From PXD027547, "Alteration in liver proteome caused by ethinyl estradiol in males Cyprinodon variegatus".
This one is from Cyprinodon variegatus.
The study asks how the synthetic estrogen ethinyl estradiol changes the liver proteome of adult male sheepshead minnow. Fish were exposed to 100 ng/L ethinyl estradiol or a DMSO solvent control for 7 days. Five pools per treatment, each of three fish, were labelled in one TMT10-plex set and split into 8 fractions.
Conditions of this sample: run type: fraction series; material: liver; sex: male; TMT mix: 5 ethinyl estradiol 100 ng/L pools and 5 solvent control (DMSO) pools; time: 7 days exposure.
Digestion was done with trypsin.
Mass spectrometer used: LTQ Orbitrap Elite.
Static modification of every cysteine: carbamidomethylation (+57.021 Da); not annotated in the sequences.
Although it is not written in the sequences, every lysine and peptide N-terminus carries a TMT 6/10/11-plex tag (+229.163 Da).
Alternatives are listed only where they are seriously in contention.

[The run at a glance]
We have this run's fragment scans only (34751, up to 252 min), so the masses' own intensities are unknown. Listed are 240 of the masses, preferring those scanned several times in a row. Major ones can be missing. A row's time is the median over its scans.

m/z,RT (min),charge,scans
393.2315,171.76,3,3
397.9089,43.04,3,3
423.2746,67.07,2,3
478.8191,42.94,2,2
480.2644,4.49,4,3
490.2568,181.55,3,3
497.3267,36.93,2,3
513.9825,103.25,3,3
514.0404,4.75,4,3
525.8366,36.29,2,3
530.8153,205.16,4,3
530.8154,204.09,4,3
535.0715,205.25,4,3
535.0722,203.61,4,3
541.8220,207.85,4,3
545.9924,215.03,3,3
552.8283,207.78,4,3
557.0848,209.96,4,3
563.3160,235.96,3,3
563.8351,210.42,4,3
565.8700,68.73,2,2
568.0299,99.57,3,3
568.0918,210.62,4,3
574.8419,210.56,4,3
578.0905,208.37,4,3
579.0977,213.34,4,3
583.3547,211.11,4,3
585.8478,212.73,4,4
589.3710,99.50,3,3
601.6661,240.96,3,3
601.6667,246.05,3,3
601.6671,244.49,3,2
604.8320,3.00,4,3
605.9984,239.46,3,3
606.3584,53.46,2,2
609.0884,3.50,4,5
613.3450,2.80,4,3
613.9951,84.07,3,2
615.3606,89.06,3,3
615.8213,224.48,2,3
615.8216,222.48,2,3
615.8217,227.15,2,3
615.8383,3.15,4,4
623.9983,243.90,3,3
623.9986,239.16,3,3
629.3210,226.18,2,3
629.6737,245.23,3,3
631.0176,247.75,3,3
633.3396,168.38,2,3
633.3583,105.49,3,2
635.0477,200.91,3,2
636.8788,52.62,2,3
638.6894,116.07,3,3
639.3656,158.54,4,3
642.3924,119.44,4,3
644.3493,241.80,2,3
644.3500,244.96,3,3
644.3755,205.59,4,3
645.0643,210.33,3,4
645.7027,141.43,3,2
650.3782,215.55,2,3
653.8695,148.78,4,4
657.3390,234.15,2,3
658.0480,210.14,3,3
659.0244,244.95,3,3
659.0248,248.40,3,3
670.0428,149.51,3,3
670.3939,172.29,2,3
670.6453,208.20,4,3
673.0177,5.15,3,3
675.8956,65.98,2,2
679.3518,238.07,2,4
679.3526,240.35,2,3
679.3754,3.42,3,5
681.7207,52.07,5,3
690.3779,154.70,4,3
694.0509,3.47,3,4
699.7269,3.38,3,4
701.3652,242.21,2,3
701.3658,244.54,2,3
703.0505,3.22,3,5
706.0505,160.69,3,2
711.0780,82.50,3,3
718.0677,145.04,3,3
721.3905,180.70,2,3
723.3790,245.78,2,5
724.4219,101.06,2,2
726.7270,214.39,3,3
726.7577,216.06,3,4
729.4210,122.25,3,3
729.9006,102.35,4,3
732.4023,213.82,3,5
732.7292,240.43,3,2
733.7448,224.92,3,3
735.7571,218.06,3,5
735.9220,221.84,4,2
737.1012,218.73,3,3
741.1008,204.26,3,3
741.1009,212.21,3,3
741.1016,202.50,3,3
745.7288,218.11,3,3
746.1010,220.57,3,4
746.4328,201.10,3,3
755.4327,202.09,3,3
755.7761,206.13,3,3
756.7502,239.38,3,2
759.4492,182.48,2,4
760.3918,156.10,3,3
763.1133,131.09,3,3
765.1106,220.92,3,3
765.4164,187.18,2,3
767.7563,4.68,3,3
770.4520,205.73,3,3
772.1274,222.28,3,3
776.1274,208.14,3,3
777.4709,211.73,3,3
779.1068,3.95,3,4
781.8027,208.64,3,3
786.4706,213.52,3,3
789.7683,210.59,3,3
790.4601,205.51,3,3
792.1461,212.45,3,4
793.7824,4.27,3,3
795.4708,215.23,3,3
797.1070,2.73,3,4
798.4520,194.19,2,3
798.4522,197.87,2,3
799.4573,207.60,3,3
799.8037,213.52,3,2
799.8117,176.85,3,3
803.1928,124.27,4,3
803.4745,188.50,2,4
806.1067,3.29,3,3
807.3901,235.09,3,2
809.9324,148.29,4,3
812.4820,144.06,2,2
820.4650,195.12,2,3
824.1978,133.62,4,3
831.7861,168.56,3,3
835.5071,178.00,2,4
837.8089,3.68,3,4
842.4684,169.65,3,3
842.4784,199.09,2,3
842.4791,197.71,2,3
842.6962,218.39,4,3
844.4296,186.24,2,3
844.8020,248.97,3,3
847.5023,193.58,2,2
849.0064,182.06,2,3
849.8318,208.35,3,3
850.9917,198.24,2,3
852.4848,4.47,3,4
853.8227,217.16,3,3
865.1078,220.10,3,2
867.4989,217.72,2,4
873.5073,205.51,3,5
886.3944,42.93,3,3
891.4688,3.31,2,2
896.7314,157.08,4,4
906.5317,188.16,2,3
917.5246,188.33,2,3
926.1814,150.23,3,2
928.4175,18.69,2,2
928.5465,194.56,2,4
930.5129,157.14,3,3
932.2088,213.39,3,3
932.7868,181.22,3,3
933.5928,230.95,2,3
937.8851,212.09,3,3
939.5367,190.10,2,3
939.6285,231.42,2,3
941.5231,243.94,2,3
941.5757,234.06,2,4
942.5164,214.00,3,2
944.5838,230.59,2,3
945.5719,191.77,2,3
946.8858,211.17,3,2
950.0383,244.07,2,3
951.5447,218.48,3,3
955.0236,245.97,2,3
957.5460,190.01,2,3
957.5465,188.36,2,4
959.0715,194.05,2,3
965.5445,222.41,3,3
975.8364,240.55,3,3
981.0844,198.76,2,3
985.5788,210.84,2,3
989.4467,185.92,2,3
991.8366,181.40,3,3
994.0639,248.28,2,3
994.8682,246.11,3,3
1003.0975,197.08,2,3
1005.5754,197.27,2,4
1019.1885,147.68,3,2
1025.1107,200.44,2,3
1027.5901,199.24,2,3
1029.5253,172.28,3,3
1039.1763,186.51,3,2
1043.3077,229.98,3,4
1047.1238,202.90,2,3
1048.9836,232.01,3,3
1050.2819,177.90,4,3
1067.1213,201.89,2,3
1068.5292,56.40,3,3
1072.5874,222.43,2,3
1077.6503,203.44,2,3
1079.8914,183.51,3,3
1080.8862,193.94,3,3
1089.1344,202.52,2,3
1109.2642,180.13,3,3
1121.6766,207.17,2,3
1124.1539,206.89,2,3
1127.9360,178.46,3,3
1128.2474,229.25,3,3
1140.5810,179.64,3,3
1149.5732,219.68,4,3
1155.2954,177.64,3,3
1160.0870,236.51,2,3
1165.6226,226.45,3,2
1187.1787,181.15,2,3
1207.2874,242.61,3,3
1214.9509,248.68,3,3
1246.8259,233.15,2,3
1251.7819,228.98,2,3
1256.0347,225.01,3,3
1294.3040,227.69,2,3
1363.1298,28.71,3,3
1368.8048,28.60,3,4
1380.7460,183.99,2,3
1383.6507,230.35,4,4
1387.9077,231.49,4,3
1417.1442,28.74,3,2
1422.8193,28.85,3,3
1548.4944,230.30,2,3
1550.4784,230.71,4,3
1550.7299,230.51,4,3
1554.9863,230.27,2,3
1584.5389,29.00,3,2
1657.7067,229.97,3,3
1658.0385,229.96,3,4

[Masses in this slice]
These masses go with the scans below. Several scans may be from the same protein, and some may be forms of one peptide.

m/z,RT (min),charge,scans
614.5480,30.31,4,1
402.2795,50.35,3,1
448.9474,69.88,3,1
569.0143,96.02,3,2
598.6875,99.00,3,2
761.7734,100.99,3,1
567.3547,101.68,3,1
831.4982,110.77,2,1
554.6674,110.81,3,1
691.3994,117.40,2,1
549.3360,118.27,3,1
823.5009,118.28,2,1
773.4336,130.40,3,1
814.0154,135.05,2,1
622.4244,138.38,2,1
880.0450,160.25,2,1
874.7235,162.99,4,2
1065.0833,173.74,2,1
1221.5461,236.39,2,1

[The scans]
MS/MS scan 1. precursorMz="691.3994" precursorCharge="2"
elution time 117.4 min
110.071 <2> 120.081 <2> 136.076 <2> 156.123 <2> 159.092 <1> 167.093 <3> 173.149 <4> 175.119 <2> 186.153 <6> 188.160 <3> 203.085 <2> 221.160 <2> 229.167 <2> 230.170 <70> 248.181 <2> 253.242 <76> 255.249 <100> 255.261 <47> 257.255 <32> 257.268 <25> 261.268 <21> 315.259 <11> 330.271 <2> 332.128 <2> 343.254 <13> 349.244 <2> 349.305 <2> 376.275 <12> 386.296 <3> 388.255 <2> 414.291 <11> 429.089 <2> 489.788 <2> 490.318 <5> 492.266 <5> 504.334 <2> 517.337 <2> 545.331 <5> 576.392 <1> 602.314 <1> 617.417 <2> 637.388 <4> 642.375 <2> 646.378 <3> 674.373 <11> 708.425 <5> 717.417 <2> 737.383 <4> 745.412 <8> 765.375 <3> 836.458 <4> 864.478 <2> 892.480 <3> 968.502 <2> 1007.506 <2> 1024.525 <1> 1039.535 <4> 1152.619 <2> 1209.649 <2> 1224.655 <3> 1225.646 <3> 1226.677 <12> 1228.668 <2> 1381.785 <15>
Call: LAMEAFNK
Est. probability: 99%
Protein: Signal recognition particle subunit SRP68 (A0A3Q2D2H6)
Peaks accounted for:
110.071 <2>[?] 120.081 <2>[F immonium] 136.076 <2>[?] 156.123 <2>[?] 159.092 <1>[?] 167.093 <3>[?] 173.149 <4>[?] 175.119 <2>[?] 186.153 <6>[?] 188.160 <3>[?] 203.085 <2>[?] 221.160 <2>[?] 229.167 <2>[?] 230.170 <70>[whole tag] 248.181 <2>[?] 253.242 <76>[?] 255.249 <100>[?] 255.261 <47>[?] 257.255 <32>[?] 257.268 <25>[?] 261.268 <21>[?] 315.259 <11>[a1] 330.271 <2>[?] 332.128 <2>[?] 343.254 <13>[b1] 349.244 <2>[?] 349.305 <2>[?] 376.275 <12>[y1] 386.296 <3>[a2] 388.255 <2>[?] 414.291 <11>[b2] 429.089 <2>[?] 489.788 <2>[?] 490.318 <5>[y2] 492.266 <5>[?] 504.334 <2>[?] 517.337 <2>[a3] 545.331 <5>[b3] 576.392 <1>[?] 602.314 <1>[?] 617.417 <2>[?] 637.388 <4>[y3] 642.375 <2>[?] 646.378 <3>[a4] 674.373 <11>[b4] 708.425 <5>[y4] 717.417 <2>[a5] 737.383 <4>[?] 745.412 <8>[b5] 765.375 <3>[?] 836.458 <4>[?] 864.478 <2>[?] 892.480 <3>[b6] 968.502 <2>[y6] 1007.506 <2>[?] 1024.525 <1>[?] 1039.535 <4>[y7] 1152.619 <2>[?] 1209.649 <2>[?] 1224.655 <3>[?] 1225.646 <3>[?] 1226.677 <12>[?] 1228.668 <2>[?] 1381.785 <15>[precursor]

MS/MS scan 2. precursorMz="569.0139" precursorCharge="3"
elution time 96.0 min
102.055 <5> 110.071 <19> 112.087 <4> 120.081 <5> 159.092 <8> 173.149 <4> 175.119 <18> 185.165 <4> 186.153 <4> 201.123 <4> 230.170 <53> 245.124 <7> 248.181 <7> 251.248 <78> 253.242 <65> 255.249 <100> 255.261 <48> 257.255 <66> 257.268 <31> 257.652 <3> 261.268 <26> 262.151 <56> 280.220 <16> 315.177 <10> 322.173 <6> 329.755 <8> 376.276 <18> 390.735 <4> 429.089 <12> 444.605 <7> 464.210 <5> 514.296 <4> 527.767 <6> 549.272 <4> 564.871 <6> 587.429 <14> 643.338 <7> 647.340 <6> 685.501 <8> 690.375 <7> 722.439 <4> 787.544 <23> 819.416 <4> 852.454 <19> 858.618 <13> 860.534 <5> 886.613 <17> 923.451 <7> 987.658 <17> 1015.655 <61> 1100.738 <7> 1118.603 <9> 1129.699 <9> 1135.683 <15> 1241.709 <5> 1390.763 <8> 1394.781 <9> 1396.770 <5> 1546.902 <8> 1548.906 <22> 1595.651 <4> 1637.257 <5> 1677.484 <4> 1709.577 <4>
Call: KVTVEILSDSR
Est. probability: 99%
Protein: Signal recognition particle subunit SRP68 (A0A3Q2D2H6)
Peaks accounted for:
102.055 <5>[E immonium] 110.071 <19>[?] 112.087 <4>[R-NH3 immonium] 120.081 <5>[?] 159.092 <8>[?] 173.149 <4>[?] 175.119 <18>[y1] 185.165 <4>[?] 186.153 <4>[?] 201.123 <4>[?] 230.170 <53>[whole tag] 245.124 <7>[y2-NH3] 248.181 <7>[?] 251.248 <78>[?] 253.242 <65>[?] 255.249 <100>[?] 255.261 <48>[?] 257.255 <66>[?] 257.268 <31>[?] 257.652 <3>[?] 261.268 <26>[?] 262.151 <56>[y2] 280.220 <16>[?] 315.177 <10>[?] 322.173 <6>[?] 329.755 <8>[?] 376.276 <18>[?] 390.735 <4>[?] 429.089 <12>[?] 444.605 <7>[?] 464.210 <5>[y4] 514.296 <4>[?] 527.767 <6>[?] 549.272 <4>[?] 564.871 <6>[b6 2+] 587.429 <14>[b1] 643.338 <7>[?] 647.340 <6>[?] 685.501 <8>[?] 690.375 <7>[y6] 722.439 <4>[b9 2+] 787.544 <23>[b3] 819.416 <4>[y7] 852.454 <19>[?] 858.618 <13>[a4] 860.534 <5>[?] 886.613 <17>[b4] 923.451 <7>[?] 987.658 <17>[a5] 1015.655 <61>[b5] 1100.738 <7>[?] 1118.603 <9>[y10] 1129.699 <9>[?] 1135.683 <15>[?] 1241.709 <5>[?] 1390.763 <8>[?] 1394.781 <9>[?] 1396.770 <5>[?] 1546.902 <8>[?] 1548.906 <22>[?] 1595.651 <4>[?] 1637.257 <5>[?] 1677.484 <4>[?] 1709.577 <4>[?]

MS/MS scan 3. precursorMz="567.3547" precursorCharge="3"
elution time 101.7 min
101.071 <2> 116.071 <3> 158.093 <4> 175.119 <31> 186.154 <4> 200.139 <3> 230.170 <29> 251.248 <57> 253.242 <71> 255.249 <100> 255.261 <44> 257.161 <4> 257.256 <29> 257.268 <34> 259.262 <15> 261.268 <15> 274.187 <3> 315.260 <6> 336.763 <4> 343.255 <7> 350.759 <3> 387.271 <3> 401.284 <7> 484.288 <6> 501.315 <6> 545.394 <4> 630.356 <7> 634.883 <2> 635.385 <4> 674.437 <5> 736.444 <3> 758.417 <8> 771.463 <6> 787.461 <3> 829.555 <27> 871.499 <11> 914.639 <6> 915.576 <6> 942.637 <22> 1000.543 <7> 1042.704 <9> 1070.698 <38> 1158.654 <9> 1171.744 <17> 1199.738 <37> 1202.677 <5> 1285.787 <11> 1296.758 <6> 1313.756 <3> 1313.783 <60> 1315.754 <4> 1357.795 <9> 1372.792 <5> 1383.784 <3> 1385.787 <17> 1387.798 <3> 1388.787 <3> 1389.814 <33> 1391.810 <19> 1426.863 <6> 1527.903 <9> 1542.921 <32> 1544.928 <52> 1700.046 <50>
Call: LKELQENLVR
Est. probability: 99%
Protein: Histidine ammonia-lyase (A0A3Q2DZE0)
Peaks accounted for:
101.071 <2>[Q immonium] 116.071 <3>[?] 158.093 <4>[y1-NH3] 175.119 <31>[y1] 186.154 <4>[?] 200.139 <3>[?] 230.170 <29>[whole tag] 251.248 <57>[?] 253.242 <71>[?] 255.249 <100>[?] 255.261 <44>[?] 257.161 <4>[y2-NH3] 257.256 <29>[?] 257.268 <34>[?] 259.262 <15>[?] 261.268 <15>[?] 274.187 <3>[y2] 315.260 <6>[a1] 336.763 <4>[?] 343.255 <7>[b1] 350.759 <3>[b2 2+] 387.271 <3>[y3] 401.284 <7>[?] 484.288 <6>[y4-NH3] 501.315 <6>[y4] 545.394 <4>[?] 630.356 <7>[y5] 634.883 <2>[?] 635.385 <4>[?] 674.437 <5>[?] 736.444 <3>[?] 758.417 <8>[y6] 771.463 <6>[?] 787.461 <3>[?] 829.555 <27>[b3] 871.499 <11>[y7] 914.639 <6>[a4] 915.576 <6>[?] 942.637 <22>[b4] 1000.543 <7>[y8] 1042.704 <9>[a5] 1070.698 <38>[b5] 1158.654 <9>[?] 1171.744 <17>[a6] 1199.738 <37>[b6] 1202.677 <5>[?] 1285.787 <11>[a7] 1296.758 <6>[b7-NH3] 1313.756 <3>[?] 1313.783 <60>[b7] 1315.754 <4>[?] 1357.795 <9>[y9] 1372.792 <5>[?] 1383.784 <3>[?] 1385.787 <17>[?] 1387.798 <3>[?] 1388.787 <3>[?] 1389.814 <33>[?] 1391.810 <19>[?] 1426.863 <6>[b8] 1527.903 <9>[?] 1542.921 <32>[?] 1544.928 <52>[?] 1700.046 <50>[precursor]

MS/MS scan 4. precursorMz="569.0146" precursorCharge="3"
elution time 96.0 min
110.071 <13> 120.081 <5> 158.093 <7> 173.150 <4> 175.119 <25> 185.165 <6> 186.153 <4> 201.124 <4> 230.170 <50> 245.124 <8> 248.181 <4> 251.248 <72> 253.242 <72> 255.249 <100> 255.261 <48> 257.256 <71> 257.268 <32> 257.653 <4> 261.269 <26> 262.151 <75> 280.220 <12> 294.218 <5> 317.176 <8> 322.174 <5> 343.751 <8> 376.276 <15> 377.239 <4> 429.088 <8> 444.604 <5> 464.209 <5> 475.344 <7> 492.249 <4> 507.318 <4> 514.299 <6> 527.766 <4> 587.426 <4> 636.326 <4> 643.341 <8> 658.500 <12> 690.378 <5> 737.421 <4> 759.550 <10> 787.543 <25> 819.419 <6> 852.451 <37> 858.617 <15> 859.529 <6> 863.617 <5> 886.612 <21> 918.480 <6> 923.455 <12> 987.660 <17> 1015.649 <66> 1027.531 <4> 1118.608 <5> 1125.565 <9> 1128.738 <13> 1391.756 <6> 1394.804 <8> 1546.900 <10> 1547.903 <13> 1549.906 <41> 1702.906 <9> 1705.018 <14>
The same precursor as scan 2 and at about the same time. Recurring here: scan 2's b4, b5, y1, y2, y4, y6, y7 and y10.
Call: KVTVEILSDSR
Est. probability: 99%
Protein: Signal recognition particle subunit SRP68 (A0A3Q2D2H6)
Peaks accounted for:
110.071 <13>[?] 120.081 <5>[?] 158.093 <7>[y1-NH3] 173.150 <4>[?] 175.119 <25>[y1] 185.165 <6>[?] 186.153 <4>[?] 201.124 <4>[?] 230.170 <50>[whole tag] 245.124 <8>[y2-NH3] 248.181 <4>[?] 251.248 <72>[?] 253.242 <72>[?] 255.249 <100>[?] 255.261 <48>[?] 257.256 <71>[?] 257.268 <32>[?] 257.653 <4>[?] 261.269 <26>[?] 262.151 <75>[y2] 280.220 <12>[?] 294.218 <5>[b1 2+] 317.176 <8>[?] 322.174 <5>[?] 343.751 <8>[b2 2+] 376.276 <15>[?] 377.239 <4>[?] 429.088 <8>[?] 444.604 <5>[?] 464.209 <5>[y4] 475.344 <7>[?] 492.249 <4>[?] 507.318 <4>[?] 514.299 <6>[?] 527.766 <4>[?] 587.426 <4>[b1] 636.326 <4>[?] 643.341 <8>[?] 658.500 <12>[a2] 690.378 <5>[y6] 737.421 <4>[?] 759.550 <10>[a3] 787.543 <25>[b3] 819.419 <6>[y7] 852.451 <37>[?] 858.617 <15>[a4] 859.529 <6>[?] 863.617 <5>[?] 886.612 <21>[b4] 918.480 <6>[y8] 923.455 <12>[?] 987.660 <17>[a5] 1015.649 <66>[b5] 1027.531 <4>[?] 1118.608 <5>[y10] 1125.565 <9>[?] 1128.738 <13>[b6] 1391.756 <6>[?] 1394.804 <8>[?] 1546.900 <10>[?] 1547.903 <13>[?] 1549.906 <41>[?] 1702.906 <9>[?] 1705.018 <14>[precursor]

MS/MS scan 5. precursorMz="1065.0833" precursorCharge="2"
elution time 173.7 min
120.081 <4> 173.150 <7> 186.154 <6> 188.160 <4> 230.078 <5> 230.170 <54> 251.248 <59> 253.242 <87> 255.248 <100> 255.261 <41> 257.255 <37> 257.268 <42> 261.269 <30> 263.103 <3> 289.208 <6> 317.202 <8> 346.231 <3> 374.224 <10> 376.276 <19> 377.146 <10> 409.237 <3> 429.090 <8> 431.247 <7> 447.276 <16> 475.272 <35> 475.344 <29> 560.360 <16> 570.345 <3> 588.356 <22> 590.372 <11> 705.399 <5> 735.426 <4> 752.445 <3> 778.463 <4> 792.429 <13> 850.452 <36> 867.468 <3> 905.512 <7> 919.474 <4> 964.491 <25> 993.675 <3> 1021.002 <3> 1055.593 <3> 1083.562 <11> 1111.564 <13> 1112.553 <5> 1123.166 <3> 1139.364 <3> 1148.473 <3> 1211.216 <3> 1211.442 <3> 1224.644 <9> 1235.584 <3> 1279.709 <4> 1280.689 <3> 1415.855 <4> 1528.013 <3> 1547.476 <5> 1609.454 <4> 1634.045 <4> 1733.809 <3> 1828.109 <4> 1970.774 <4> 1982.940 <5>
Call: SGTIFDNFLISDDVK
Est. probability: 99%
Protein: Calreticulin (A0A3Q2G0E5)
Peaks accounted for:
120.081 <4>[F immonium] 173.150 <7>[?] 186.154 <6>[?] 188.160 <4>[?] 230.078 <5>[?] 230.170 <54>[whole tag] 251.248 <59>[?] 253.242 <87>[?] 255.248 <100>[?] 255.261 <41>[?] 257.255 <37>[?] 257.268 <42>[?] 261.269 <30>[?] 263.103 <3>[?] 289.208 <6>[a1] 317.202 <8>[b1] 346.231 <3>[a2] 374.224 <10>[b2] 376.276 <19>[y1] 377.146 <10>[internal FDN] 409.237 <3>[?] 429.090 <8>[?] 431.247 <7>[?] 447.276 <16>[a3] 475.272 <35>[b3] 475.344 <29>[y2] 560.360 <16>[a4] 570.345 <3>[b4-H2O] 588.356 <22>[b4] 590.372 <11>[y3] 705.399 <5>[y4] 735.426 <4>[b5] 752.445 <3>[?] 778.463 <4>[?] 792.429 <13>[y5] 850.452 <36>[b6] 867.468 <3>[?] 905.512 <7>[y6] 919.474 <4>[?] 964.491 <25>[b7] 993.675 <3>[?] 1021.002 <3>[?] 1055.593 <3>[?] 1083.562 <11>[a8] 1111.564 <13>[b8] 1112.553 <5>[?] 1123.166 <3>[?] 1139.364 <3>[?] 1148.473 <3>[?] 1211.216 <3>[?] 1211.442 <3>[?] 1224.644 <9>[b9] 1235.584 <3>[?] 1279.709 <4>[y9] 1280.689 <3>[?] 1415.855 <4>[?] 1528.013 <3>[?] 1547.476 <5>[?] 1609.454 <4>[?] 1634.045 <4>[?] 1733.809 <3>[?] 1828.109 <4>[?] 1970.774 <4>[?] 1982.940 <5>[?]

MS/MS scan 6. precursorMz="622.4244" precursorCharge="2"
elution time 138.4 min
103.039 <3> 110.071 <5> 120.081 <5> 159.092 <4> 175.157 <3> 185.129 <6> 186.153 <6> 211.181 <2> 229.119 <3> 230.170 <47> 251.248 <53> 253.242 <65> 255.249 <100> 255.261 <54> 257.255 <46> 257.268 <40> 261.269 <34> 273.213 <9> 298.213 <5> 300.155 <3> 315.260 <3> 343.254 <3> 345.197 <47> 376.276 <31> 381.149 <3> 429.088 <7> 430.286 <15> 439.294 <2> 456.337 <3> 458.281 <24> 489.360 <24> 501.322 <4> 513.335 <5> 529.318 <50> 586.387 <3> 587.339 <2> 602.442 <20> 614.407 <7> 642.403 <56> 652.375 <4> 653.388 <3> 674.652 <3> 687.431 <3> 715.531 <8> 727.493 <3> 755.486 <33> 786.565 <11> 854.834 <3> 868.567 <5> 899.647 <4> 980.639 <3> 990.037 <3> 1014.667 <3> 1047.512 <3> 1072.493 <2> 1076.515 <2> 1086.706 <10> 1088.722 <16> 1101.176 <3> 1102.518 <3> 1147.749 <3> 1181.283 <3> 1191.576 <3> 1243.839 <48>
Call: DIALLIK
Est. probability: 95%
Protein: Desmoglein-2-like (DSG2, A0A3Q2EIL3)
Peaks accounted for:
103.039 <3>[?] 110.071 <5>[?] 120.081 <5>[?] 159.092 <4>[?] 175.157 <3>[?] 185.129 <6>[?] 186.153 <6>[?] 211.181 <2>[?] 229.119 <3>[?] 230.170 <47>[whole tag] 251.248 <53>[?] 253.242 <65>[?] 255.249 <100>[?] 255.261 <54>[?] 257.255 <46>[?] 257.268 <40>[?] 261.269 <34>[?] 273.213 <9>[?] 298.213 <5>[internal IAL] 300.155 <3>[?] 315.260 <3>[?] 343.254 <3>[?] 345.197 <47>[b1] 376.276 <31>[y1] 381.149 <3>[?] 429.088 <7>[?] 430.286 <15>[a2] 439.294 <2>[?] 456.337 <3>[?] 458.281 <24>[b2] 489.360 <24>[y2] 501.322 <4>[a3] 513.335 <5>[?] 529.318 <50>[b3] 586.387 <3>[?] 587.339 <2>[?] 602.442 <20>[y3] 614.407 <7>[a4] 642.403 <56>[b4] 652.375 <4>[?] 653.388 <3>[?] 674.652 <3>[?] 687.431 <3>[?] 715.531 <8>[y4] 727.493 <3>[a5] 755.486 <33>[b5] 786.565 <11>[y5] 854.834 <3>[?] 868.567 <5>[b6] 899.647 <4>[y6] 980.639 <3>[?] 990.037 <3>[?] 1014.667 <3>[?] 1047.512 <3>[?] 1072.493 <2>[?] 1076.515 <2>[?] 1086.706 <10>[?] 1088.722 <16>[?] 1101.176 <3>[?] 1102.518 <3>[?] 1147.749 <3>[?] 1181.283 <3>[?] 1191.576 <3>[?] 1243.839 <48>[precursor]

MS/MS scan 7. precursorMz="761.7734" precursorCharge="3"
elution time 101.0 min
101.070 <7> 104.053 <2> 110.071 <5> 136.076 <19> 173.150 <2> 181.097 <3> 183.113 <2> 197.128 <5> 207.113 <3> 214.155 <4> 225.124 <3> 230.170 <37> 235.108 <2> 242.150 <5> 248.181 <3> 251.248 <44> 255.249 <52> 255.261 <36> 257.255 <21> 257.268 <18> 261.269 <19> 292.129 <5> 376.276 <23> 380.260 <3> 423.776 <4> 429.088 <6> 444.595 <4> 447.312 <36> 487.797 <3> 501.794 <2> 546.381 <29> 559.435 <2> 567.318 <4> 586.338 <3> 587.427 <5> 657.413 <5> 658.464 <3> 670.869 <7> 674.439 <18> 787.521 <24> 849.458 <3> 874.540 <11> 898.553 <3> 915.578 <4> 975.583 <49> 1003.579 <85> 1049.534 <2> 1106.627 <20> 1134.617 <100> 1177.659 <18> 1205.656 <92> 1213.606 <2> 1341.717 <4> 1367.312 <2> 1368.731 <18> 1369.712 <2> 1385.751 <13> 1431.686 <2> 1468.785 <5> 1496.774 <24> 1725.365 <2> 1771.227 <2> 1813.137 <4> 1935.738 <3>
Call: KAESEMAYQLQVAK
Est. probability: 99%
Protein: Flotillin (A0A3Q2G6T6)
Peaks accounted for:
101.070 <7>[Q immonium] 104.053 <2>[M immonium] 110.071 <5>[?] 136.076 <19>[Y immonium] 173.150 <2>[?] 181.097 <3>[?] 183.113 <2>[?] 197.128 <5>[?] 207.113 <3>[internal AY-CO] 214.155 <4>[internal QL-CO] 225.124 <3>[?] 230.170 <37>[whole tag] 235.108 <2>[internal AY] 242.150 <5>[internal QL] 248.181 <3>[?] 251.248 <44>[?] 255.249 <52>[?] 255.261 <36>[?] 257.255 <21>[?] 257.268 <18>[?] 261.269 <19>[?] 292.129 <5>[internal YQ] 376.276 <23>[y1] 380.260 <3>[?] 423.776 <4>[?] 429.088 <6>[?] 444.595 <4>[?] 447.312 <36>[y2] 487.797 <3>[?] 501.794 <2>[?] 546.381 <29>[y3] 559.435 <2>[a1] 567.318 <4>[?] 586.338 <3>[?] 587.427 <5>[b1] 657.413 <5>[y4-NH3] 658.464 <3>[b2] 670.869 <7>[?] 674.439 <18>[y4] 787.521 <24>[?] 849.458 <3>[?] 874.540 <11>[b4] 898.553 <3>[y6-NH3] 915.578 <4>[y6] 975.583 <49>[a5] 1003.579 <85>[b5] 1049.534 <2>[?] 1106.627 <20>[a6] 1134.617 <100>[b6] 1177.659 <18>[a7] 1205.656 <92>[b7] 1213.606 <2>[?] 1341.717 <4>[?] 1367.312 <2>[?] 1368.731 <18>[b8] 1369.712 <2>[?] 1385.751 <13>[?] 1431.686 <2>[?] 1468.785 <5>[a9] 1496.774 <24>[b9] 1725.365 <2>[?] 1771.227 <2>[?] 1813.137 <4>[?] 1935.738 <3>[?]

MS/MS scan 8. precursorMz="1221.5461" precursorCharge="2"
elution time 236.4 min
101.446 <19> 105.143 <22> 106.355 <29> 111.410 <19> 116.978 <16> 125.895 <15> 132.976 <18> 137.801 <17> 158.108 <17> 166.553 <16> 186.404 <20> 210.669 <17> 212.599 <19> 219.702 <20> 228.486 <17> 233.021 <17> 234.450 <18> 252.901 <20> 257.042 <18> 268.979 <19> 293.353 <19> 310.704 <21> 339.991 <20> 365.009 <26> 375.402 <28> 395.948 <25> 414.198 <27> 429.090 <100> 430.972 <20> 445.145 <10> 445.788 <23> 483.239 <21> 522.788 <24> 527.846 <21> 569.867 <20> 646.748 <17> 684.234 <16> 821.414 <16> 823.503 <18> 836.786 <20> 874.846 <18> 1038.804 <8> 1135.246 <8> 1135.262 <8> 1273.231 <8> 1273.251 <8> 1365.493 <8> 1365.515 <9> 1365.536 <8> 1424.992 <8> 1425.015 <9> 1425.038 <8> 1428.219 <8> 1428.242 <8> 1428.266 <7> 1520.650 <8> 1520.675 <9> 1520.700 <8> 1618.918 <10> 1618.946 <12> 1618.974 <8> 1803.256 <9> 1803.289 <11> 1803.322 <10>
Call: not identified

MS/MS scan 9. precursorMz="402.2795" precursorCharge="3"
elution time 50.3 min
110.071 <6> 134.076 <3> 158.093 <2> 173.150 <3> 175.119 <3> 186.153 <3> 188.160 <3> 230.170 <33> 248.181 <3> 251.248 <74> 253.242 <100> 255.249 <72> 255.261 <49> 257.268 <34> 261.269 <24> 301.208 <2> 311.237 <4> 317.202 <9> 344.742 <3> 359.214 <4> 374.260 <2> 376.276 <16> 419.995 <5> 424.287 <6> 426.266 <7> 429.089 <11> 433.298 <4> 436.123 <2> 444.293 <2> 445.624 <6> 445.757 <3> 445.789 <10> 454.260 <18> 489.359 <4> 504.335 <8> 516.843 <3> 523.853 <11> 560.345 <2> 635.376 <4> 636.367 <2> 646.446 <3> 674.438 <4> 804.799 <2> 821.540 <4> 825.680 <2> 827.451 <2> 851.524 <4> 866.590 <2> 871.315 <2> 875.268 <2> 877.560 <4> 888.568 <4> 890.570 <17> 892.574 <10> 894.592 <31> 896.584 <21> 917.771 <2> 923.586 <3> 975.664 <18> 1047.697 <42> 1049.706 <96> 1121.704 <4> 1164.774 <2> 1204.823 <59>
Call: unidentified

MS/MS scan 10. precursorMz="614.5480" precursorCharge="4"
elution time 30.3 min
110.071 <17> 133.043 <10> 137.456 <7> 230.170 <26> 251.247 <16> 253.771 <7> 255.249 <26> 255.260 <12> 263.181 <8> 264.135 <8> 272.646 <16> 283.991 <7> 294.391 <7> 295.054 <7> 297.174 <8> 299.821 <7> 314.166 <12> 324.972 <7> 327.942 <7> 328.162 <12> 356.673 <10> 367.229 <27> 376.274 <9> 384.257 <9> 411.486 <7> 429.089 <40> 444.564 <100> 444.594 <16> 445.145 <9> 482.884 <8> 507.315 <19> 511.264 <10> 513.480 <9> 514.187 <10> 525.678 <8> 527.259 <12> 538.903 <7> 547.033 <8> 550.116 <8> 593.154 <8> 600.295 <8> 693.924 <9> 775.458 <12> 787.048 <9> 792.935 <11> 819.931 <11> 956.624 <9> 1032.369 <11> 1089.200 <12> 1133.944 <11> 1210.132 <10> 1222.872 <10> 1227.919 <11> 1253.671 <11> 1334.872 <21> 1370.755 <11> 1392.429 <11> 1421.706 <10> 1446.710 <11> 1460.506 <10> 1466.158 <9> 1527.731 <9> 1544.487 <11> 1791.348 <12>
Call: HCQGAQNSNHTNQQNMK
Est. probability: 65%
Protein: Cationic amino acid transporter 2 (A0A3Q2DAA1), if the peptide is right
Peaks accounted for:
110.071 <17>[H immonium] 133.043 <10>[C(cam) immonium] 137.456 <7>[?] 230.170 <26>[whole tag] 251.247 <16>[?] 253.771 <7>[?] 255.249 <26>[?] 255.260 <12>[?] 263.181 <8>[?] 264.135 <8>[b2 2+] 272.646 <16>[?] 283.991 <7>[?] 294.391 <7>[?] 295.054 <7>[?] 297.174 <8>[?] 299.821 <7>[?] 314.166 <12>[?] 324.972 <7>[?] 327.942 <7>[?] 328.162 <12>[b3 2+] 356.673 <10>[b4 2+] 367.229 <27>[b1] 376.274 <9>[y1] 384.257 <9>[?] 411.486 <7>[?] 429.089 <40>[?] 444.564 <100>[?] 444.594 <16>[?] 445.145 <9>[?] 482.884 <8>[?] 507.315 <19>[y2] 511.264 <10>[?] 513.480 <9>[?] 514.187 <10>[?] 525.678 <8>[?] 527.259 <12>[b2] 538.903 <7>[?] 547.033 <8>[?] 550.116 <8>[?] 593.154 <8>[?] 600.295 <8>[?] 693.924 <9>[?] 775.458 <12>[?] 787.048 <9>[?] 792.935 <11>[?] 819.931 <11>[?] 956.624 <9>[?] 1032.369 <11>[?] 1089.200 <12>[?] 1133.944 <11>[?] 1210.132 <10>[?] 1222.872 <10>[?] 1227.919 <11>[?] 1253.671 <11>[?] 1334.872 <21>[?] 1370.755 <11>[?] 1392.429 <11>[?] 1421.706 <10>[?] 1446.710 <11>[?] 1460.506 <10>[?] 1466.158 <9>[?] 1527.731 <9>[?] 1544.487 <11>[?] 1791.348 <12>[?]

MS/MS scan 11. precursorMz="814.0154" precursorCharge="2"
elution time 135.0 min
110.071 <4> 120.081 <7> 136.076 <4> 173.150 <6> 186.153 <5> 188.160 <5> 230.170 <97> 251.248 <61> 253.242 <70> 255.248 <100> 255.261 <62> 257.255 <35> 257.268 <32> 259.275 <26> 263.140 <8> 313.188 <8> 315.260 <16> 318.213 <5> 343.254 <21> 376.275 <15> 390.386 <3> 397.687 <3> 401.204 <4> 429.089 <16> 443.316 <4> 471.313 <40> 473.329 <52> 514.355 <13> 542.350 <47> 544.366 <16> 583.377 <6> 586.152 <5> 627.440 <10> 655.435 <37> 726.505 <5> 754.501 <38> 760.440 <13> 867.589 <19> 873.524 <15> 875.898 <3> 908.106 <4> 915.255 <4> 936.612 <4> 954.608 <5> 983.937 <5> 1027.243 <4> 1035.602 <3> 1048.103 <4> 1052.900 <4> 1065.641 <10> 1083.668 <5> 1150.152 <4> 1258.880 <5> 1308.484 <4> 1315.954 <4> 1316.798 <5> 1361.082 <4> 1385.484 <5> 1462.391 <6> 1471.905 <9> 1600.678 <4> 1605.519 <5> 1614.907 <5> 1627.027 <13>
Call: LQALVLSEAPK
Est. probability: 99%
Protein: 2-oxo-4-hydroxy-4-carboxy-5-ureidoimidazoline decarboxylase (A0A3Q2CLX0)
Peaks accounted for:
110.071 <4>[?] 120.081 <7>[?] 136.076 <4>[?] 173.150 <6>[?] 186.153 <5>[?] 188.160 <5>[?] 230.170 <97>[whole tag] 251.248 <61>[?] 253.242 <70>[?] 255.248 <100>[?] 255.261 <62>[?] 257.255 <35>[?] 257.268 <32>[?] 259.275 <26>[?] 263.140 <8>[?] 313.188 <8>[internal QAL] 315.260 <16>[a1] 318.213 <5>[?] 343.254 <21>[b1] 376.275 <15>[y1] 390.386 <3>[?] 397.687 <3>[?] 401.204 <4>[internal LSEA] 429.089 <16>[?] 443.316 <4>[a2] 471.313 <40>[b2] 473.329 <52>[y2] 514.355 <13>[a3] 542.350 <47>[b3] 544.366 <16>[y3] 583.377 <6>[?] 586.152 <5>[?] 627.440 <10>[a4] 655.435 <37>[b4] 726.505 <5>[a5] 754.501 <38>[b5] 760.440 <13>[y5] 867.589 <19>[b6] 873.524 <15>[y6] 875.898 <3>[?] 908.106 <4>[?] 915.255 <4>[?] 936.612 <4>[b7-H2O] 954.608 <5>[?] 983.937 <5>[?] 1027.243 <4>[?] 1035.602 <3>[?] 1048.103 <4>[?] 1052.900 <4>[?] 1065.641 <10>[b8-H2O] 1083.668 <5>[b8] 1150.152 <4>[?] 1258.880 <5>[?] 1308.484 <4>[?] 1315.954 <4>[?] 1316.798 <5>[?] 1361.082 <4>[?] 1385.484 <5>[?] 1462.391 <6>[?] 1471.905 <9>[?] 1600.678 <4>[?] 1605.519 <5>[?] 1614.907 <5>[?] 1627.027 <13>[precursor]

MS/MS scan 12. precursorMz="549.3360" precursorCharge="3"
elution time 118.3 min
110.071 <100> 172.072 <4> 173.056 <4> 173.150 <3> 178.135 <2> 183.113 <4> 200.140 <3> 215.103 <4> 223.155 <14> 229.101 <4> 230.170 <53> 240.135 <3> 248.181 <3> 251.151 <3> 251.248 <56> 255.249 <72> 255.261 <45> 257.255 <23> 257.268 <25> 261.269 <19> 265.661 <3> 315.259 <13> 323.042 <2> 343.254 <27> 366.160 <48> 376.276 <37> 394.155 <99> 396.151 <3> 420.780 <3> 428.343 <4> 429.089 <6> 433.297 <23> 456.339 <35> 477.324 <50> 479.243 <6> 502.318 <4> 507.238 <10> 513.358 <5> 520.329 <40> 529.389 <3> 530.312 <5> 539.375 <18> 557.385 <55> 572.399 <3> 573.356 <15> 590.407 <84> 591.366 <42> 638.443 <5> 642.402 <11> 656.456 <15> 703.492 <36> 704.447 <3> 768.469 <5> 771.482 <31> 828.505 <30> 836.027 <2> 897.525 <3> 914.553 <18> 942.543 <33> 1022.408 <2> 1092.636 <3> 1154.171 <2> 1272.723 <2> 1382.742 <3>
Call: IITVDGNLASGK
Est. probability: 99%
Protein: NADH dehydrogenase [ubiquinone] 1 alpha subcomplex subunit 10, mitochondrial (A0A3Q2E5M2)
Peaks accounted for:
110.071 <100>[?] 172.072 <4>[?] 173.056 <4>[?] 173.150 <3>[?] 178.135 <2>[?] 183.113 <4>[?] 200.140 <3>[?] 215.103 <4>[?] 223.155 <14>[?] 229.101 <4>[?] 230.170 <53>[whole tag] 240.135 <3>[?] 248.181 <3>[?] 251.151 <3>[?] 251.248 <56>[?] 255.249 <72>[?] 255.261 <45>[?] 257.255 <23>[?] 257.268 <25>[?] 261.269 <19>[?] 265.661 <3>[?] 315.259 <13>[a1] 323.042 <2>[?] 343.254 <27>[b1] 366.160 <48>[?] 376.276 <37>[y1] 394.155 <99>[?] 396.151 <3>[?] 420.780 <3>[?] 428.343 <4>[a2] 429.089 <6>[?] 433.297 <23>[y2] 456.339 <35>[b2] 477.324 <50>[?] 479.243 <6>[?] 502.318 <4>[y3-H2O] 507.238 <10>[?] 513.358 <5>[?] 520.329 <40>[y3] 529.389 <3>[a3] 530.312 <5>[?] 539.375 <18>[b3-H2O] 557.385 <55>[b3] 572.399 <3>[?] 573.356 <15>[y4-H2O] 590.407 <84>[?] 591.366 <42>[y4] 638.443 <5>[b4-H2O] 642.402 <11>[?] 656.456 <15>[b4] 703.492 <36>[?] 704.447 <3>[y5] 768.469 <5>[?] 771.482 <31>[b5] 828.505 <30>[b6] 836.027 <2>[?] 897.525 <3>[?] 914.553 <18>[a7] 942.543 <33>[b7] 1022.408 <2>[?] 1092.636 <3>[?] 1154.171 <2>[?] 1272.723 <2>[?] 1382.742 <3>[?]

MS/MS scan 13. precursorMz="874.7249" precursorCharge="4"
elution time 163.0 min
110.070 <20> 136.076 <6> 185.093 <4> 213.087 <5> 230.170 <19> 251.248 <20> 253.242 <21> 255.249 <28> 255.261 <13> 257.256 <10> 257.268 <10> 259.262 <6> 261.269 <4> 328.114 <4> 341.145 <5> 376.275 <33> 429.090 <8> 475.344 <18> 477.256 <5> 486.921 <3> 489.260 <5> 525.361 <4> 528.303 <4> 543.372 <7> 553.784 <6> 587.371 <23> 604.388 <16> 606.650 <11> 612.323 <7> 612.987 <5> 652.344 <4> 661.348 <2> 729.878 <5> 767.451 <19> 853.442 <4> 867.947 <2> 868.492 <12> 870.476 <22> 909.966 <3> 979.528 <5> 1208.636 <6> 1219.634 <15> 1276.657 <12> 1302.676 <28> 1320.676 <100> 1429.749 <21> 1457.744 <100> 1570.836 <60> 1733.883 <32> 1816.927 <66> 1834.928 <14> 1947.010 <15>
Call: CKDDELTHLYTLILNPDQTYEVK
Est. probability: 99%
Protein: Calreticulin (A0A3Q2G0E5)
Peaks accounted for:
110.070 <20>[H immonium] 136.076 <6>[Y immonium] 185.093 <4>[internal PD-CO] 213.087 <5>[internal PD] 230.170 <19>[whole tag] 251.248 <20>[?] 253.242 <21>[?] 255.249 <28>[?] 255.261 <13>[?] 257.256 <10>[?] 257.268 <10>[?] 259.262 <6>[?] 261.269 <4>[?] 328.114 <4>[?] 341.145 <5>[internal PDQ] 376.275 <33>[y1] 429.090 <8>[?] 475.344 <18>[y2] 477.256 <5>[?] 486.921 <3>[?] 489.260 <5>[b4 2+] 525.361 <4>[?] 528.303 <4>[?] 543.372 <7>[?] 553.784 <6>[b5 2+] 587.371 <23>[y3-NH3] 604.388 <16>[y3] 606.650 <11>[?] 612.323 <7>[b11 3+] 612.987 <5>[?] 652.344 <4>[b7-NH3 2+] 661.348 <2>[?] 729.878 <5>[?] 767.451 <19>[y4] 853.442 <4>[?] 867.947 <2>[?] 868.492 <12>[y5] 870.476 <22>[precursor-NH3 4+] 909.966 <3>[?] 979.528 <5>[y6-NH3] 1208.636 <6>[y8] 1219.634 <15>[b6] 1276.657 <12>[?] 1302.676 <28>[b7-H2O] 1320.676 <100>[b7] 1429.749 <21>[a8] 1457.744 <100>[b8] 1570.836 <60>[b9] 1733.883 <32>[b10] 1816.927 <66>[b11-H2O] 1834.928 <14>[b11] 1947.010 <15>[?]

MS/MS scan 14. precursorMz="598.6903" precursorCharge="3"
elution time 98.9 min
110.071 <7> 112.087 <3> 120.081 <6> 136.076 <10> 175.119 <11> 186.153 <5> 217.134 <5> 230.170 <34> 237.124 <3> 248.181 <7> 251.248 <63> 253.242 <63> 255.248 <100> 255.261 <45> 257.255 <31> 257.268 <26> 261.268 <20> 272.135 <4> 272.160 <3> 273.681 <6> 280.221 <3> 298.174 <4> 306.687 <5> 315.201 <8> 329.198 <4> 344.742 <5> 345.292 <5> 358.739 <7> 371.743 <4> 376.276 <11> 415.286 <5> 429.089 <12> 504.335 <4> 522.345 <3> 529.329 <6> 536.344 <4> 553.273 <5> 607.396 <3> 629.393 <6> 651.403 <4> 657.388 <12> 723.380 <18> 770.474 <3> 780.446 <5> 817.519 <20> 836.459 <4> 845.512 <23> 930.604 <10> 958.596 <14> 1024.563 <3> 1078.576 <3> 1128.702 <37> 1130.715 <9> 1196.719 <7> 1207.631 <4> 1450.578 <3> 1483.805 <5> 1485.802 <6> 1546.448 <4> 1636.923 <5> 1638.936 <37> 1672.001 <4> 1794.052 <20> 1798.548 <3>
Call: KEELIGITYNR
Est. probability: 99%
Protein: FERM domain containing kindlin 2 (A0A3Q2EK16)
Peaks accounted for:
110.071 <7>[?] 112.087 <3>[R-NH3 immonium] 120.081 <6>[?] 136.076 <10>[Y immonium] 175.119 <11>[y1] 186.153 <5>[?] 217.134 <5>[?] 230.170 <34>[whole tag] 237.124 <3>[?] 248.181 <7>[?] 251.248 <63>[?] 253.242 <63>[?] 255.248 <100>[?] 255.261 <45>[?] 257.255 <31>[?] 257.268 <26>[?] 261.268 <20>[?] 272.135 <4>[y2-NH3] 272.160 <3>[?] 273.681 <6>[?] 280.221 <3>[?] 298.174 <4>[?] 306.687 <5>[?] 315.201 <8>[?] 329.198 <4>[?] 344.742 <5>[?] 345.292 <5>[?] 358.739 <7>[b2 2+] 371.743 <4>[?] 376.276 <11>[?] 415.286 <5>[?] 429.089 <12>[?] 504.335 <4>[?] 522.345 <3>[?] 529.329 <6>[?] 536.344 <4>[b5 2+] 553.273 <5>[y4] 607.396 <3>[?] 629.393 <6>[?] 651.403 <4>[?] 657.388 <12>[?] 723.380 <18>[y6] 770.474 <3>[?] 780.446 <5>[?] 817.519 <20>[a3] 836.459 <4>[y7] 845.512 <23>[b3] 930.604 <10>[a4] 958.596 <14>[b4] 1024.563 <3>[?] 1078.576 <3>[?] 1128.702 <37>[b6] 1130.715 <9>[?] 1196.719 <7>[?] 1207.631 <4>[y10] 1450.578 <3>[?] 1483.805 <5>[?] 1485.802 <6>[?] 1546.448 <4>[?] 1636.923 <5>[?] 1638.936 <37>[?] 1672.001 <4>[?] 1794.052 <20>[precursor] 1798.548 <3>[?]

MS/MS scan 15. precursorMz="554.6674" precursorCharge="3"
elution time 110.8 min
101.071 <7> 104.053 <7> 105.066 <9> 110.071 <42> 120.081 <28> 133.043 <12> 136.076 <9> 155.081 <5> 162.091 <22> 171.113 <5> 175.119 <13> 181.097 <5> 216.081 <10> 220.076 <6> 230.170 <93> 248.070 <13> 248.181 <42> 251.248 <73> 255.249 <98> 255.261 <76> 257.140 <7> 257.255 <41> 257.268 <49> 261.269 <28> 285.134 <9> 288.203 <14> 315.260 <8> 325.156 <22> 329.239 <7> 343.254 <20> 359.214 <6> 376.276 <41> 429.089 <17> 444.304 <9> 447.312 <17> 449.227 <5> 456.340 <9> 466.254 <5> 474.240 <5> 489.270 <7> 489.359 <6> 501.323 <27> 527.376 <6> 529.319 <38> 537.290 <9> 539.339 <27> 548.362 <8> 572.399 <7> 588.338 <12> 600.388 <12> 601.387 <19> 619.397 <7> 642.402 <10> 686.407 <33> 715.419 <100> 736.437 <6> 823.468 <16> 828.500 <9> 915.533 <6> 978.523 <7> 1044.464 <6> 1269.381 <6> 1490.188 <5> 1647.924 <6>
Call: LTGVDISQATAK
Est. probability: 99%
Protein: Flotillin (A0A3Q2G6T6)
Peaks accounted for:
101.071 <7>[Q immonium] 104.053 <7>[?] 105.066 <9>[?] 110.071 <42>[?] 120.081 <28>[?] 133.043 <12>[?] 136.076 <9>[?] 155.081 <5>[?] 162.091 <22>[?] 171.113 <5>[?] 175.119 <13>[?] 181.097 <5>[?] 216.081 <10>[?] 220.076 <6>[?] 230.170 <93>[whole tag] 248.070 <13>[?] 248.181 <42>[?] 251.248 <73>[?] 255.249 <98>[?] 255.261 <76>[?] 257.140 <7>[?] 257.255 <41>[?] 257.268 <49>[?] 261.269 <28>[?] 285.134 <9>[?] 288.203 <14>[?] 315.260 <8>[a1] 325.156 <22>[?] 329.239 <7>[?] 343.254 <20>[b1] 359.214 <6>[?] 376.276 <41>[y1] 429.089 <17>[?] 444.304 <9>[b2] 447.312 <17>[y2] 449.227 <5>[?] 456.340 <9>[?] 466.254 <5>[?] 474.240 <5>[?] 489.270 <7>[?] 489.359 <6>[?] 501.323 <27>[b3] 527.376 <6>[?] 529.319 <38>[?] 537.290 <9>[?] 539.339 <27>[?] 548.362 <8>[y3] 572.399 <7>[a4] 588.338 <12>[?] 600.388 <12>[b4] 601.387 <19>[y4-H2O] 619.397 <7>[y4] 642.402 <10>[?] 686.407 <33>[?] 715.419 <100>[b5] 736.437 <6>[?] 823.468 <16>[?] 828.500 <9>[b6] 915.533 <6>[b7] 978.523 <7>[?] 1044.464 <6>[?] 1269.381 <6>[?] 1490.188 <5>[?] 1647.924 <6>[?]

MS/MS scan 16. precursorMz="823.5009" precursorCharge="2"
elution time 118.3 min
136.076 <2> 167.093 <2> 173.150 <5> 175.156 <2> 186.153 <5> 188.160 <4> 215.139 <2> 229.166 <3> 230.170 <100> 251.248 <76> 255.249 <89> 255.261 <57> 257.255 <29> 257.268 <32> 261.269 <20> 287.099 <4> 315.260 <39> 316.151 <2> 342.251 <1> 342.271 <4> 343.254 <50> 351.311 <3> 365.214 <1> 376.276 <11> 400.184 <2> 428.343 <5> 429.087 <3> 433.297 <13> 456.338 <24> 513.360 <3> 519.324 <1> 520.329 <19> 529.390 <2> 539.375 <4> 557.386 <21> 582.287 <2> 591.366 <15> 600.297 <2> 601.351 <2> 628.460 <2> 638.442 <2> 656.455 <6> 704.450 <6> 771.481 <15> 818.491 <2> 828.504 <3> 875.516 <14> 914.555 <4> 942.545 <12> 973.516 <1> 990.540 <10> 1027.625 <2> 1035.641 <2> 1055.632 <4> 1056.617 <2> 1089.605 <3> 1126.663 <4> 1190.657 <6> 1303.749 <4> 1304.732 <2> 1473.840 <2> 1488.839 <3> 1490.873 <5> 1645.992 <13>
Same neutral mass as scan 12, at another charge and at about the same time. Shared peaks include that scan's b5, b6, b7, y1, y2, y3, y4 and y5.
Call: IITVDGNLASGK
Est. probability: 99%
Protein: NADH dehydrogenase [ubiquinone] 1 alpha subcomplex subunit 10, mitochondrial (A0A3Q2E5M2)
Peaks accounted for:
136.076 <2>[?] 167.093 <2>[?] 173.150 <5>[?] 175.156 <2>[?] 186.153 <5>[?] 188.160 <4>[?] 215.139 <2>[?] 229.166 <3>[?] 230.170 <100>[whole tag] 251.248 <76>[?] 255.249 <89>[?] 255.261 <57>[?] 257.255 <29>[?] 257.268 <32>[?] 261.269 <20>[?] 287.099 <4>[internal DGN] 315.260 <39>[a1] 316.151 <2>[internal TVD] 342.251 <1>[?] 342.271 <4>[?] 343.254 <50>[b1] 351.311 <3>[?] 365.214 <1>[?] 376.276 <11>[y1] 400.184 <2>[internal DGNL] 428.343 <5>[a2] 429.087 <3>[?] 433.297 <13>[y2] 456.338 <24>[b2] 513.360 <3>[?] 519.324 <1>[?] 520.329 <19>[y3] 529.390 <2>[a3] 539.375 <4>[b3-H2O] 557.386 <21>[b3] 582.287 <2>[?] 591.366 <15>[y4] 600.297 <2>[?] 601.351 <2>[?] 628.460 <2>[a4] 638.442 <2>[b4-H2O] 656.455 <6>[b4] 704.450 <6>[y5] 771.481 <15>[b5] 818.491 <2>[y6] 828.504 <3>[b6] 875.516 <14>[y7] 914.555 <4>[a7] 942.545 <12>[b7] 973.516 <1>[y8-NH3] 990.540 <10>[y8] 1027.625 <2>[?] 1035.641 <2>[?] 1055.632 <4>[b8] 1056.617 <2>[?] 1089.605 <3>[y9] 1126.663 <4>[b9] 1190.657 <6>[y10] 1303.749 <4>[y11] 1304.732 <2>[?] 1473.840 <2>[?] 1488.839 <3>[?] 1490.873 <5>[?] 1645.992 <13>[precursor]

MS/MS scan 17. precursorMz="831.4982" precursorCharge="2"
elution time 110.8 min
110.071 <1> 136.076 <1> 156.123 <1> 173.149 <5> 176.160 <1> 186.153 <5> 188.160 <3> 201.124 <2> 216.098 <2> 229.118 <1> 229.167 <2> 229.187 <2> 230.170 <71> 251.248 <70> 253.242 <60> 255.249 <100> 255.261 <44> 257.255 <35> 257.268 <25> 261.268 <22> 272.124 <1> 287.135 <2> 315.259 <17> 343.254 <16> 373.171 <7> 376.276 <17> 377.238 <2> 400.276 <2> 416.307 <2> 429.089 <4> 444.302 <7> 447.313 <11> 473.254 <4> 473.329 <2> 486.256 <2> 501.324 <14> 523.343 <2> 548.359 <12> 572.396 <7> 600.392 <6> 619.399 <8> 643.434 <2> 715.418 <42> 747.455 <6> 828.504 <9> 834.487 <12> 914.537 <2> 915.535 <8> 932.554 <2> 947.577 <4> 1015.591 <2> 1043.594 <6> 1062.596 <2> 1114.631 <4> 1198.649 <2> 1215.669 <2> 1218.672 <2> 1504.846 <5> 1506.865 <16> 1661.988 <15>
The same neutral mass as scan 15, in a different charge state and at about the same time. Shared peaks include that scan's b4, b5, b6, b7, y1, y2, y3 and y4.
Call: LTGVDISQATAK
Est. probability: 99%
Protein: Flotillin (A0A3Q2G6T6)
Peaks accounted for:
110.071 <1>[?] 136.076 <1>[?] 156.123 <1>[?] 173.149 <5>[?] 176.160 <1>[?] 186.153 <5>[?] 188.160 <3>[?] 201.124 <2>[?] 216.098 <2>[?] 229.118 <1>[?] 229.167 <2>[?] 229.187 <2>[?] 230.170 <71>[whole tag] 251.248 <70>[?] 253.242 <60>[?] 255.249 <100>[?] 255.261 <44>[?] 257.255 <35>[?] 257.268 <25>[?] 261.268 <22>[?] 272.124 <1>[internal GVD] 287.135 <2>[internal SQA] 315.259 <17>[a1] 343.254 <16>[b1] 373.171 <7>[internal TGVD] 376.276 <17>[y1] 377.238 <2>[?] 400.276 <2>[?] 416.307 <2>[a2] 429.089 <4>[?] 444.302 <7>[b2] 447.313 <11>[y2] 473.254 <4>[?] 473.329 <2>[a3] 486.256 <2>[?] 501.324 <14>[b3] 523.343 <2>[?] 548.359 <12>[y3] 572.396 <7>[a4] 600.392 <6>[b4] 619.399 <8>[y4] 643.434 <2>[?] 715.418 <42>[b5] 747.455 <6>[y5] 828.504 <9>[b6] 834.487 <12>[y6] 914.537 <2>[?] 915.535 <8>[b7] 932.554 <2>[?] 947.577 <4>[y7] 1015.591 <2>[a8] 1043.594 <6>[b8] 1062.596 <2>[y8] 1114.631 <4>[b9] 1198.649 <2>[b10-NH3] 1215.669 <2>[b10] 1218.672 <2>[?] 1504.846 <5>[?] 1506.865 <16>[?] 1661.988 <15>[precursor]

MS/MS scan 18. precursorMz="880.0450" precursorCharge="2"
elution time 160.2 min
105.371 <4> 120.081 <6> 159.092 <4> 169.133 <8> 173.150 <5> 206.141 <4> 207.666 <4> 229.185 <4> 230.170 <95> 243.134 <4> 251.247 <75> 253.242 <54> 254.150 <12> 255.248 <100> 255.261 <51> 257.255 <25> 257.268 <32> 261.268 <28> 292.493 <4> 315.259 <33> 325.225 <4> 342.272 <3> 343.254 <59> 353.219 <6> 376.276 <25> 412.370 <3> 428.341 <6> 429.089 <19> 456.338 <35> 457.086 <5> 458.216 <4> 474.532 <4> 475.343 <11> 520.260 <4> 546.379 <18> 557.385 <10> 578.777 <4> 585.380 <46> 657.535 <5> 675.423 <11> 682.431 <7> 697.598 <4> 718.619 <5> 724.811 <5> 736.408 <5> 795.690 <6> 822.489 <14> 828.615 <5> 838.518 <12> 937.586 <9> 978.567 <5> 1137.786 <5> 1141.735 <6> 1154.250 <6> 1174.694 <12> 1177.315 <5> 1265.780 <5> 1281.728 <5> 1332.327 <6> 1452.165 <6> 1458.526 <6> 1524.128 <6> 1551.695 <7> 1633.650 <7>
Call: ILEPVGVFEAVK
Est. probability: 99%
Protein: Polymerase delta-interacting protein 2 (A0A3Q2FVG8)
Peaks accounted for:
105.371 <4>[?] 120.081 <6>[F immonium] 159.092 <4>[?] 169.133 <8>[?] 173.150 <5>[?] 206.141 <4>[?] 207.666 <4>[?] 229.185 <4>[?] 230.170 <95>[whole tag] 243.134 <4>[?] 251.247 <75>[?] 253.242 <54>[?] 254.150 <12>[internal PVG] 255.248 <100>[?] 255.261 <51>[?] 257.255 <25>[?] 257.268 <32>[?] 261.268 <28>[?] 292.493 <4>[?] 315.259 <33>[a1] 325.225 <4>[?] 342.272 <3>[?] 343.254 <59>[b1] 353.219 <6>[internal PVGV] 376.276 <25>[y1] 412.370 <3>[?] 428.341 <6>[a2] 429.089 <19>[?] 456.338 <35>[b2] 457.086 <5>[?] 458.216 <4>[?] 474.532 <4>[?] 475.343 <11>[y2] 520.260 <4>[?] 546.379 <18>[y3] 557.385 <10>[a3] 578.777 <4>[?] 585.380 <46>[b3] 657.535 <5>[?] 675.423 <11>[y4] 682.431 <7>[b4] 697.598 <4>[?] 718.619 <5>[?] 724.811 <5>[?] 736.408 <5>[?] 795.690 <6>[?] 822.489 <14>[y5] 828.615 <5>[?] 838.518 <12>[b6] 937.586 <9>[b7] 978.567 <5>[y7] 1137.786 <5>[?] 1141.735 <6>[?] 1154.250 <6>[?] 1174.694 <12>[y9] 1177.315 <5>[?] 1265.780 <5>[?] 1281.728 <5>[?] 1332.327 <6>[?] 1452.165 <6>[?] 1458.526 <6>[?] 1524.128 <6>[?] 1551.695 <7>[?] 1633.650 <7>[?]

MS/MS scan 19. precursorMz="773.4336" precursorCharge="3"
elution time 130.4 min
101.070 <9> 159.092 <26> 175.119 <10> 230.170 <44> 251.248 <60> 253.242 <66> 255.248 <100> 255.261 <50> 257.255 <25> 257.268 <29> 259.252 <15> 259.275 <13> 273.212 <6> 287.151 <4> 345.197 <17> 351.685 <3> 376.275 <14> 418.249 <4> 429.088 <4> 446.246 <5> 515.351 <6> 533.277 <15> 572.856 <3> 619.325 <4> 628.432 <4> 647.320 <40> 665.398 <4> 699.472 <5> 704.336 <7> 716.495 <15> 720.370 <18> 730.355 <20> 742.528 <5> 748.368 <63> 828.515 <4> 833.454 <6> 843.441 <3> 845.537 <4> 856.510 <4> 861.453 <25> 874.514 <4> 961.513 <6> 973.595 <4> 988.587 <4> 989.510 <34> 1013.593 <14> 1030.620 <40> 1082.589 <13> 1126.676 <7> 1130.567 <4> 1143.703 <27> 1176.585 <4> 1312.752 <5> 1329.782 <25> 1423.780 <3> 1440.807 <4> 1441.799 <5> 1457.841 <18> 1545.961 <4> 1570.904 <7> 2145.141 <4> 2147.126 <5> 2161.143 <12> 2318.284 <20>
Call: DTSNTIQWLGQEALKR
Est. probability: 99%
Protein: Histidine ammonia-lyase (A0A3Q2DZE0)
Peaks accounted for:
101.070 <9>[Q immonium] 159.092 <26>[W immonium] 175.119 <10>[y1] 230.170 <44>[whole tag] 251.248 <60>[?] 253.242 <66>[?] 255.248 <100>[?] 255.261 <50>[?] 257.255 <25>[?] 257.268 <29>[?] 259.252 <15>[?] 259.275 <13>[?] 273.212 <6>[?] 287.151 <4>[?] 345.197 <17>[b1] 351.685 <3>[?] 376.275 <14>[?] 418.249 <4>[a2] 429.088 <4>[?] 446.246 <5>[b2] 515.351 <6>[y2-NH3] 533.277 <15>[b3] 572.856 <3>[?] 619.325 <4>[a4] 628.432 <4>[y3-NH3] 647.320 <40>[b4] 665.398 <4>[y9 2+] 699.472 <5>[y4-NH3] 704.336 <7>[?] 716.495 <15>[y4] 720.370 <18>[a5] 730.355 <20>[b5-H2O] 742.528 <5>[?] 748.368 <63>[b5] 828.515 <4>[y5-NH3] 833.454 <6>[a6] 843.441 <3>[b6-H2O] 845.537 <4>[y5] 856.510 <4>[?] 861.453 <25>[b6] 874.514 <4>[?] 961.513 <6>[a7] 973.595 <4>[y6] 988.587 <4>[?] 989.510 <34>[b7] 1013.593 <14>[y7-NH3] 1030.620 <40>[y7] 1082.589 <13>[?] 1126.676 <7>[y8-NH3] 1130.567 <4>[?] 1143.703 <27>[y8] 1176.585 <4>[?] 1312.752 <5>[y9-NH3] 1329.782 <25>[y9] 1423.780 <3>[?] 1440.807 <4>[y10-NH3] 1441.799 <5>[y10-NH3 M+1] 1457.841 <18>[y10] 1545.961 <4>[?] 1570.904 <7>[?] 2145.141 <4>[?] 2147.126 <5>[?] 2161.143 <12>[?] 2318.284 <20>[precursor]

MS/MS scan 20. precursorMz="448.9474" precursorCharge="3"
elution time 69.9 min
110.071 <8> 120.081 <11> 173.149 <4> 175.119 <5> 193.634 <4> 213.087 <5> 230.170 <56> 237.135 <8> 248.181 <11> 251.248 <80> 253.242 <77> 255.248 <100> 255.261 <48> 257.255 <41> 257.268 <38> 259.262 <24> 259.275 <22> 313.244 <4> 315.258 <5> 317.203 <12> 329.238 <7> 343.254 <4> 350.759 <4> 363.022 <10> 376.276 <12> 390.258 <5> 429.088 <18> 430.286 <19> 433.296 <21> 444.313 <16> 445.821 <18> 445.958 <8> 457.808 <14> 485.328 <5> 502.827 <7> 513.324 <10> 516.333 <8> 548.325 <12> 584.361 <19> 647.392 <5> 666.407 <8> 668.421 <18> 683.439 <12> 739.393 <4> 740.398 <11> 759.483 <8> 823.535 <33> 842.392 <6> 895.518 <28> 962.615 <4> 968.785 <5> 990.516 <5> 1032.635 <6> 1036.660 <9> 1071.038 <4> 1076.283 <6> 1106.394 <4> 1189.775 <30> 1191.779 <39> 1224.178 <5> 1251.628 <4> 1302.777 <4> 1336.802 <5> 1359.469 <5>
Call: none found

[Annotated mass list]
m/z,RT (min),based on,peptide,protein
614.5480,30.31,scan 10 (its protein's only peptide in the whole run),HCQGAQNSNHTNQQNMK (uncertain),"Cationic amino acid transporter 2 (A0A3Q2DAA1), if the peptide is right (rests on one peptide)"
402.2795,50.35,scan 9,unlabelled,-
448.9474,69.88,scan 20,unlabelled,-
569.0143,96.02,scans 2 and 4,KVTVEILSDSR,Signal recognition particle subunit SRP68 (A0A3Q2D2H6)
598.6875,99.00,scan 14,KEELIGITYNR,FERM domain containing kindlin 2 (A0A3Q2EK16)
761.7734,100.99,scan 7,KAESEMAYQLQVAK,Flotillin (A0A3Q2G6T6)
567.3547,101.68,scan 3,LKELQENLVR,Histidine ammonia-lyase (A0A3Q2DZE0)
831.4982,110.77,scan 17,LTGVDISQATAK,Flotillin (A0A3Q2G6T6)
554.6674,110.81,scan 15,LTGVDISQATAK,Flotillin (A0A3Q2G6T6)
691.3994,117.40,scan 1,LAMEAFNK,Signal recognition particle subunit SRP68 (A0A3Q2D2H6)
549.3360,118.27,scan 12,IITVDGNLASGK,"NADH dehydrogenase [ubiquinone] 1 alpha subcomplex subunit 10, mitochondrial (A0A3Q2E5M2)"
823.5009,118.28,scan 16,IITVDGNLASGK,"NADH dehydrogenase [ubiquinone] 1 alpha subcomplex subunit 10, mitochondrial (A0A3Q2E5M2)"
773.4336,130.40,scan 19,DTSNTIQWLGQEALKR,Histidine ammonia-lyase (A0A3Q2DZE0)
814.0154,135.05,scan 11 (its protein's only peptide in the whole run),LQALVLSEAPK,2-oxo-4-hydroxy-4-carboxy-5-ureidoimidazoline decarboxylase (A0A3Q2CLX0) (rests on one peptide)
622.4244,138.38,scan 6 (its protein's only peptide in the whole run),DIALLIK,DSG2 (rests on one peptide)
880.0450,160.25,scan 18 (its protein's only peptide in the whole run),ILEPVGVFEAVK,Polymerase delta-interacting protein 2 (A0A3Q2FVG8) (rests on one peptide)
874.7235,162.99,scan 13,CKDDELTHLYTLILNPDQTYEVK,Calreticulin (A0A3Q2G0E5)
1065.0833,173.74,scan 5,SGTIFDNFLISDDVK,Calreticulin (A0A3Q2G0E5)
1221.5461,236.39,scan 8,unlabelled,-

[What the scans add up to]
- Scans 1, 2 and 4: 2 peptides of Signal recognition particle subunit SRP68 (A0A3Q2D2H6). These scans cover residues 80-90 and 174-181 of its 567 residues.
- Scans 3 and 19: 2 peptides of Histidine ammonia-lyase (A0A3Q2DZE0). These scans cover residues 19-34 and 183-192 of its 654 residues.
- Scans 5 and 13: 2 peptides of Calreticulin (A0A3Q2G0E5). These scans cover residues 162-184 and 322-336 of its 421 residues.
- Scans 7, 15 and 17: 2 peptides of Flotillin (A0A3Q2G6T6). These scans cover residues 231-244 and 411-422 of its 427 residues.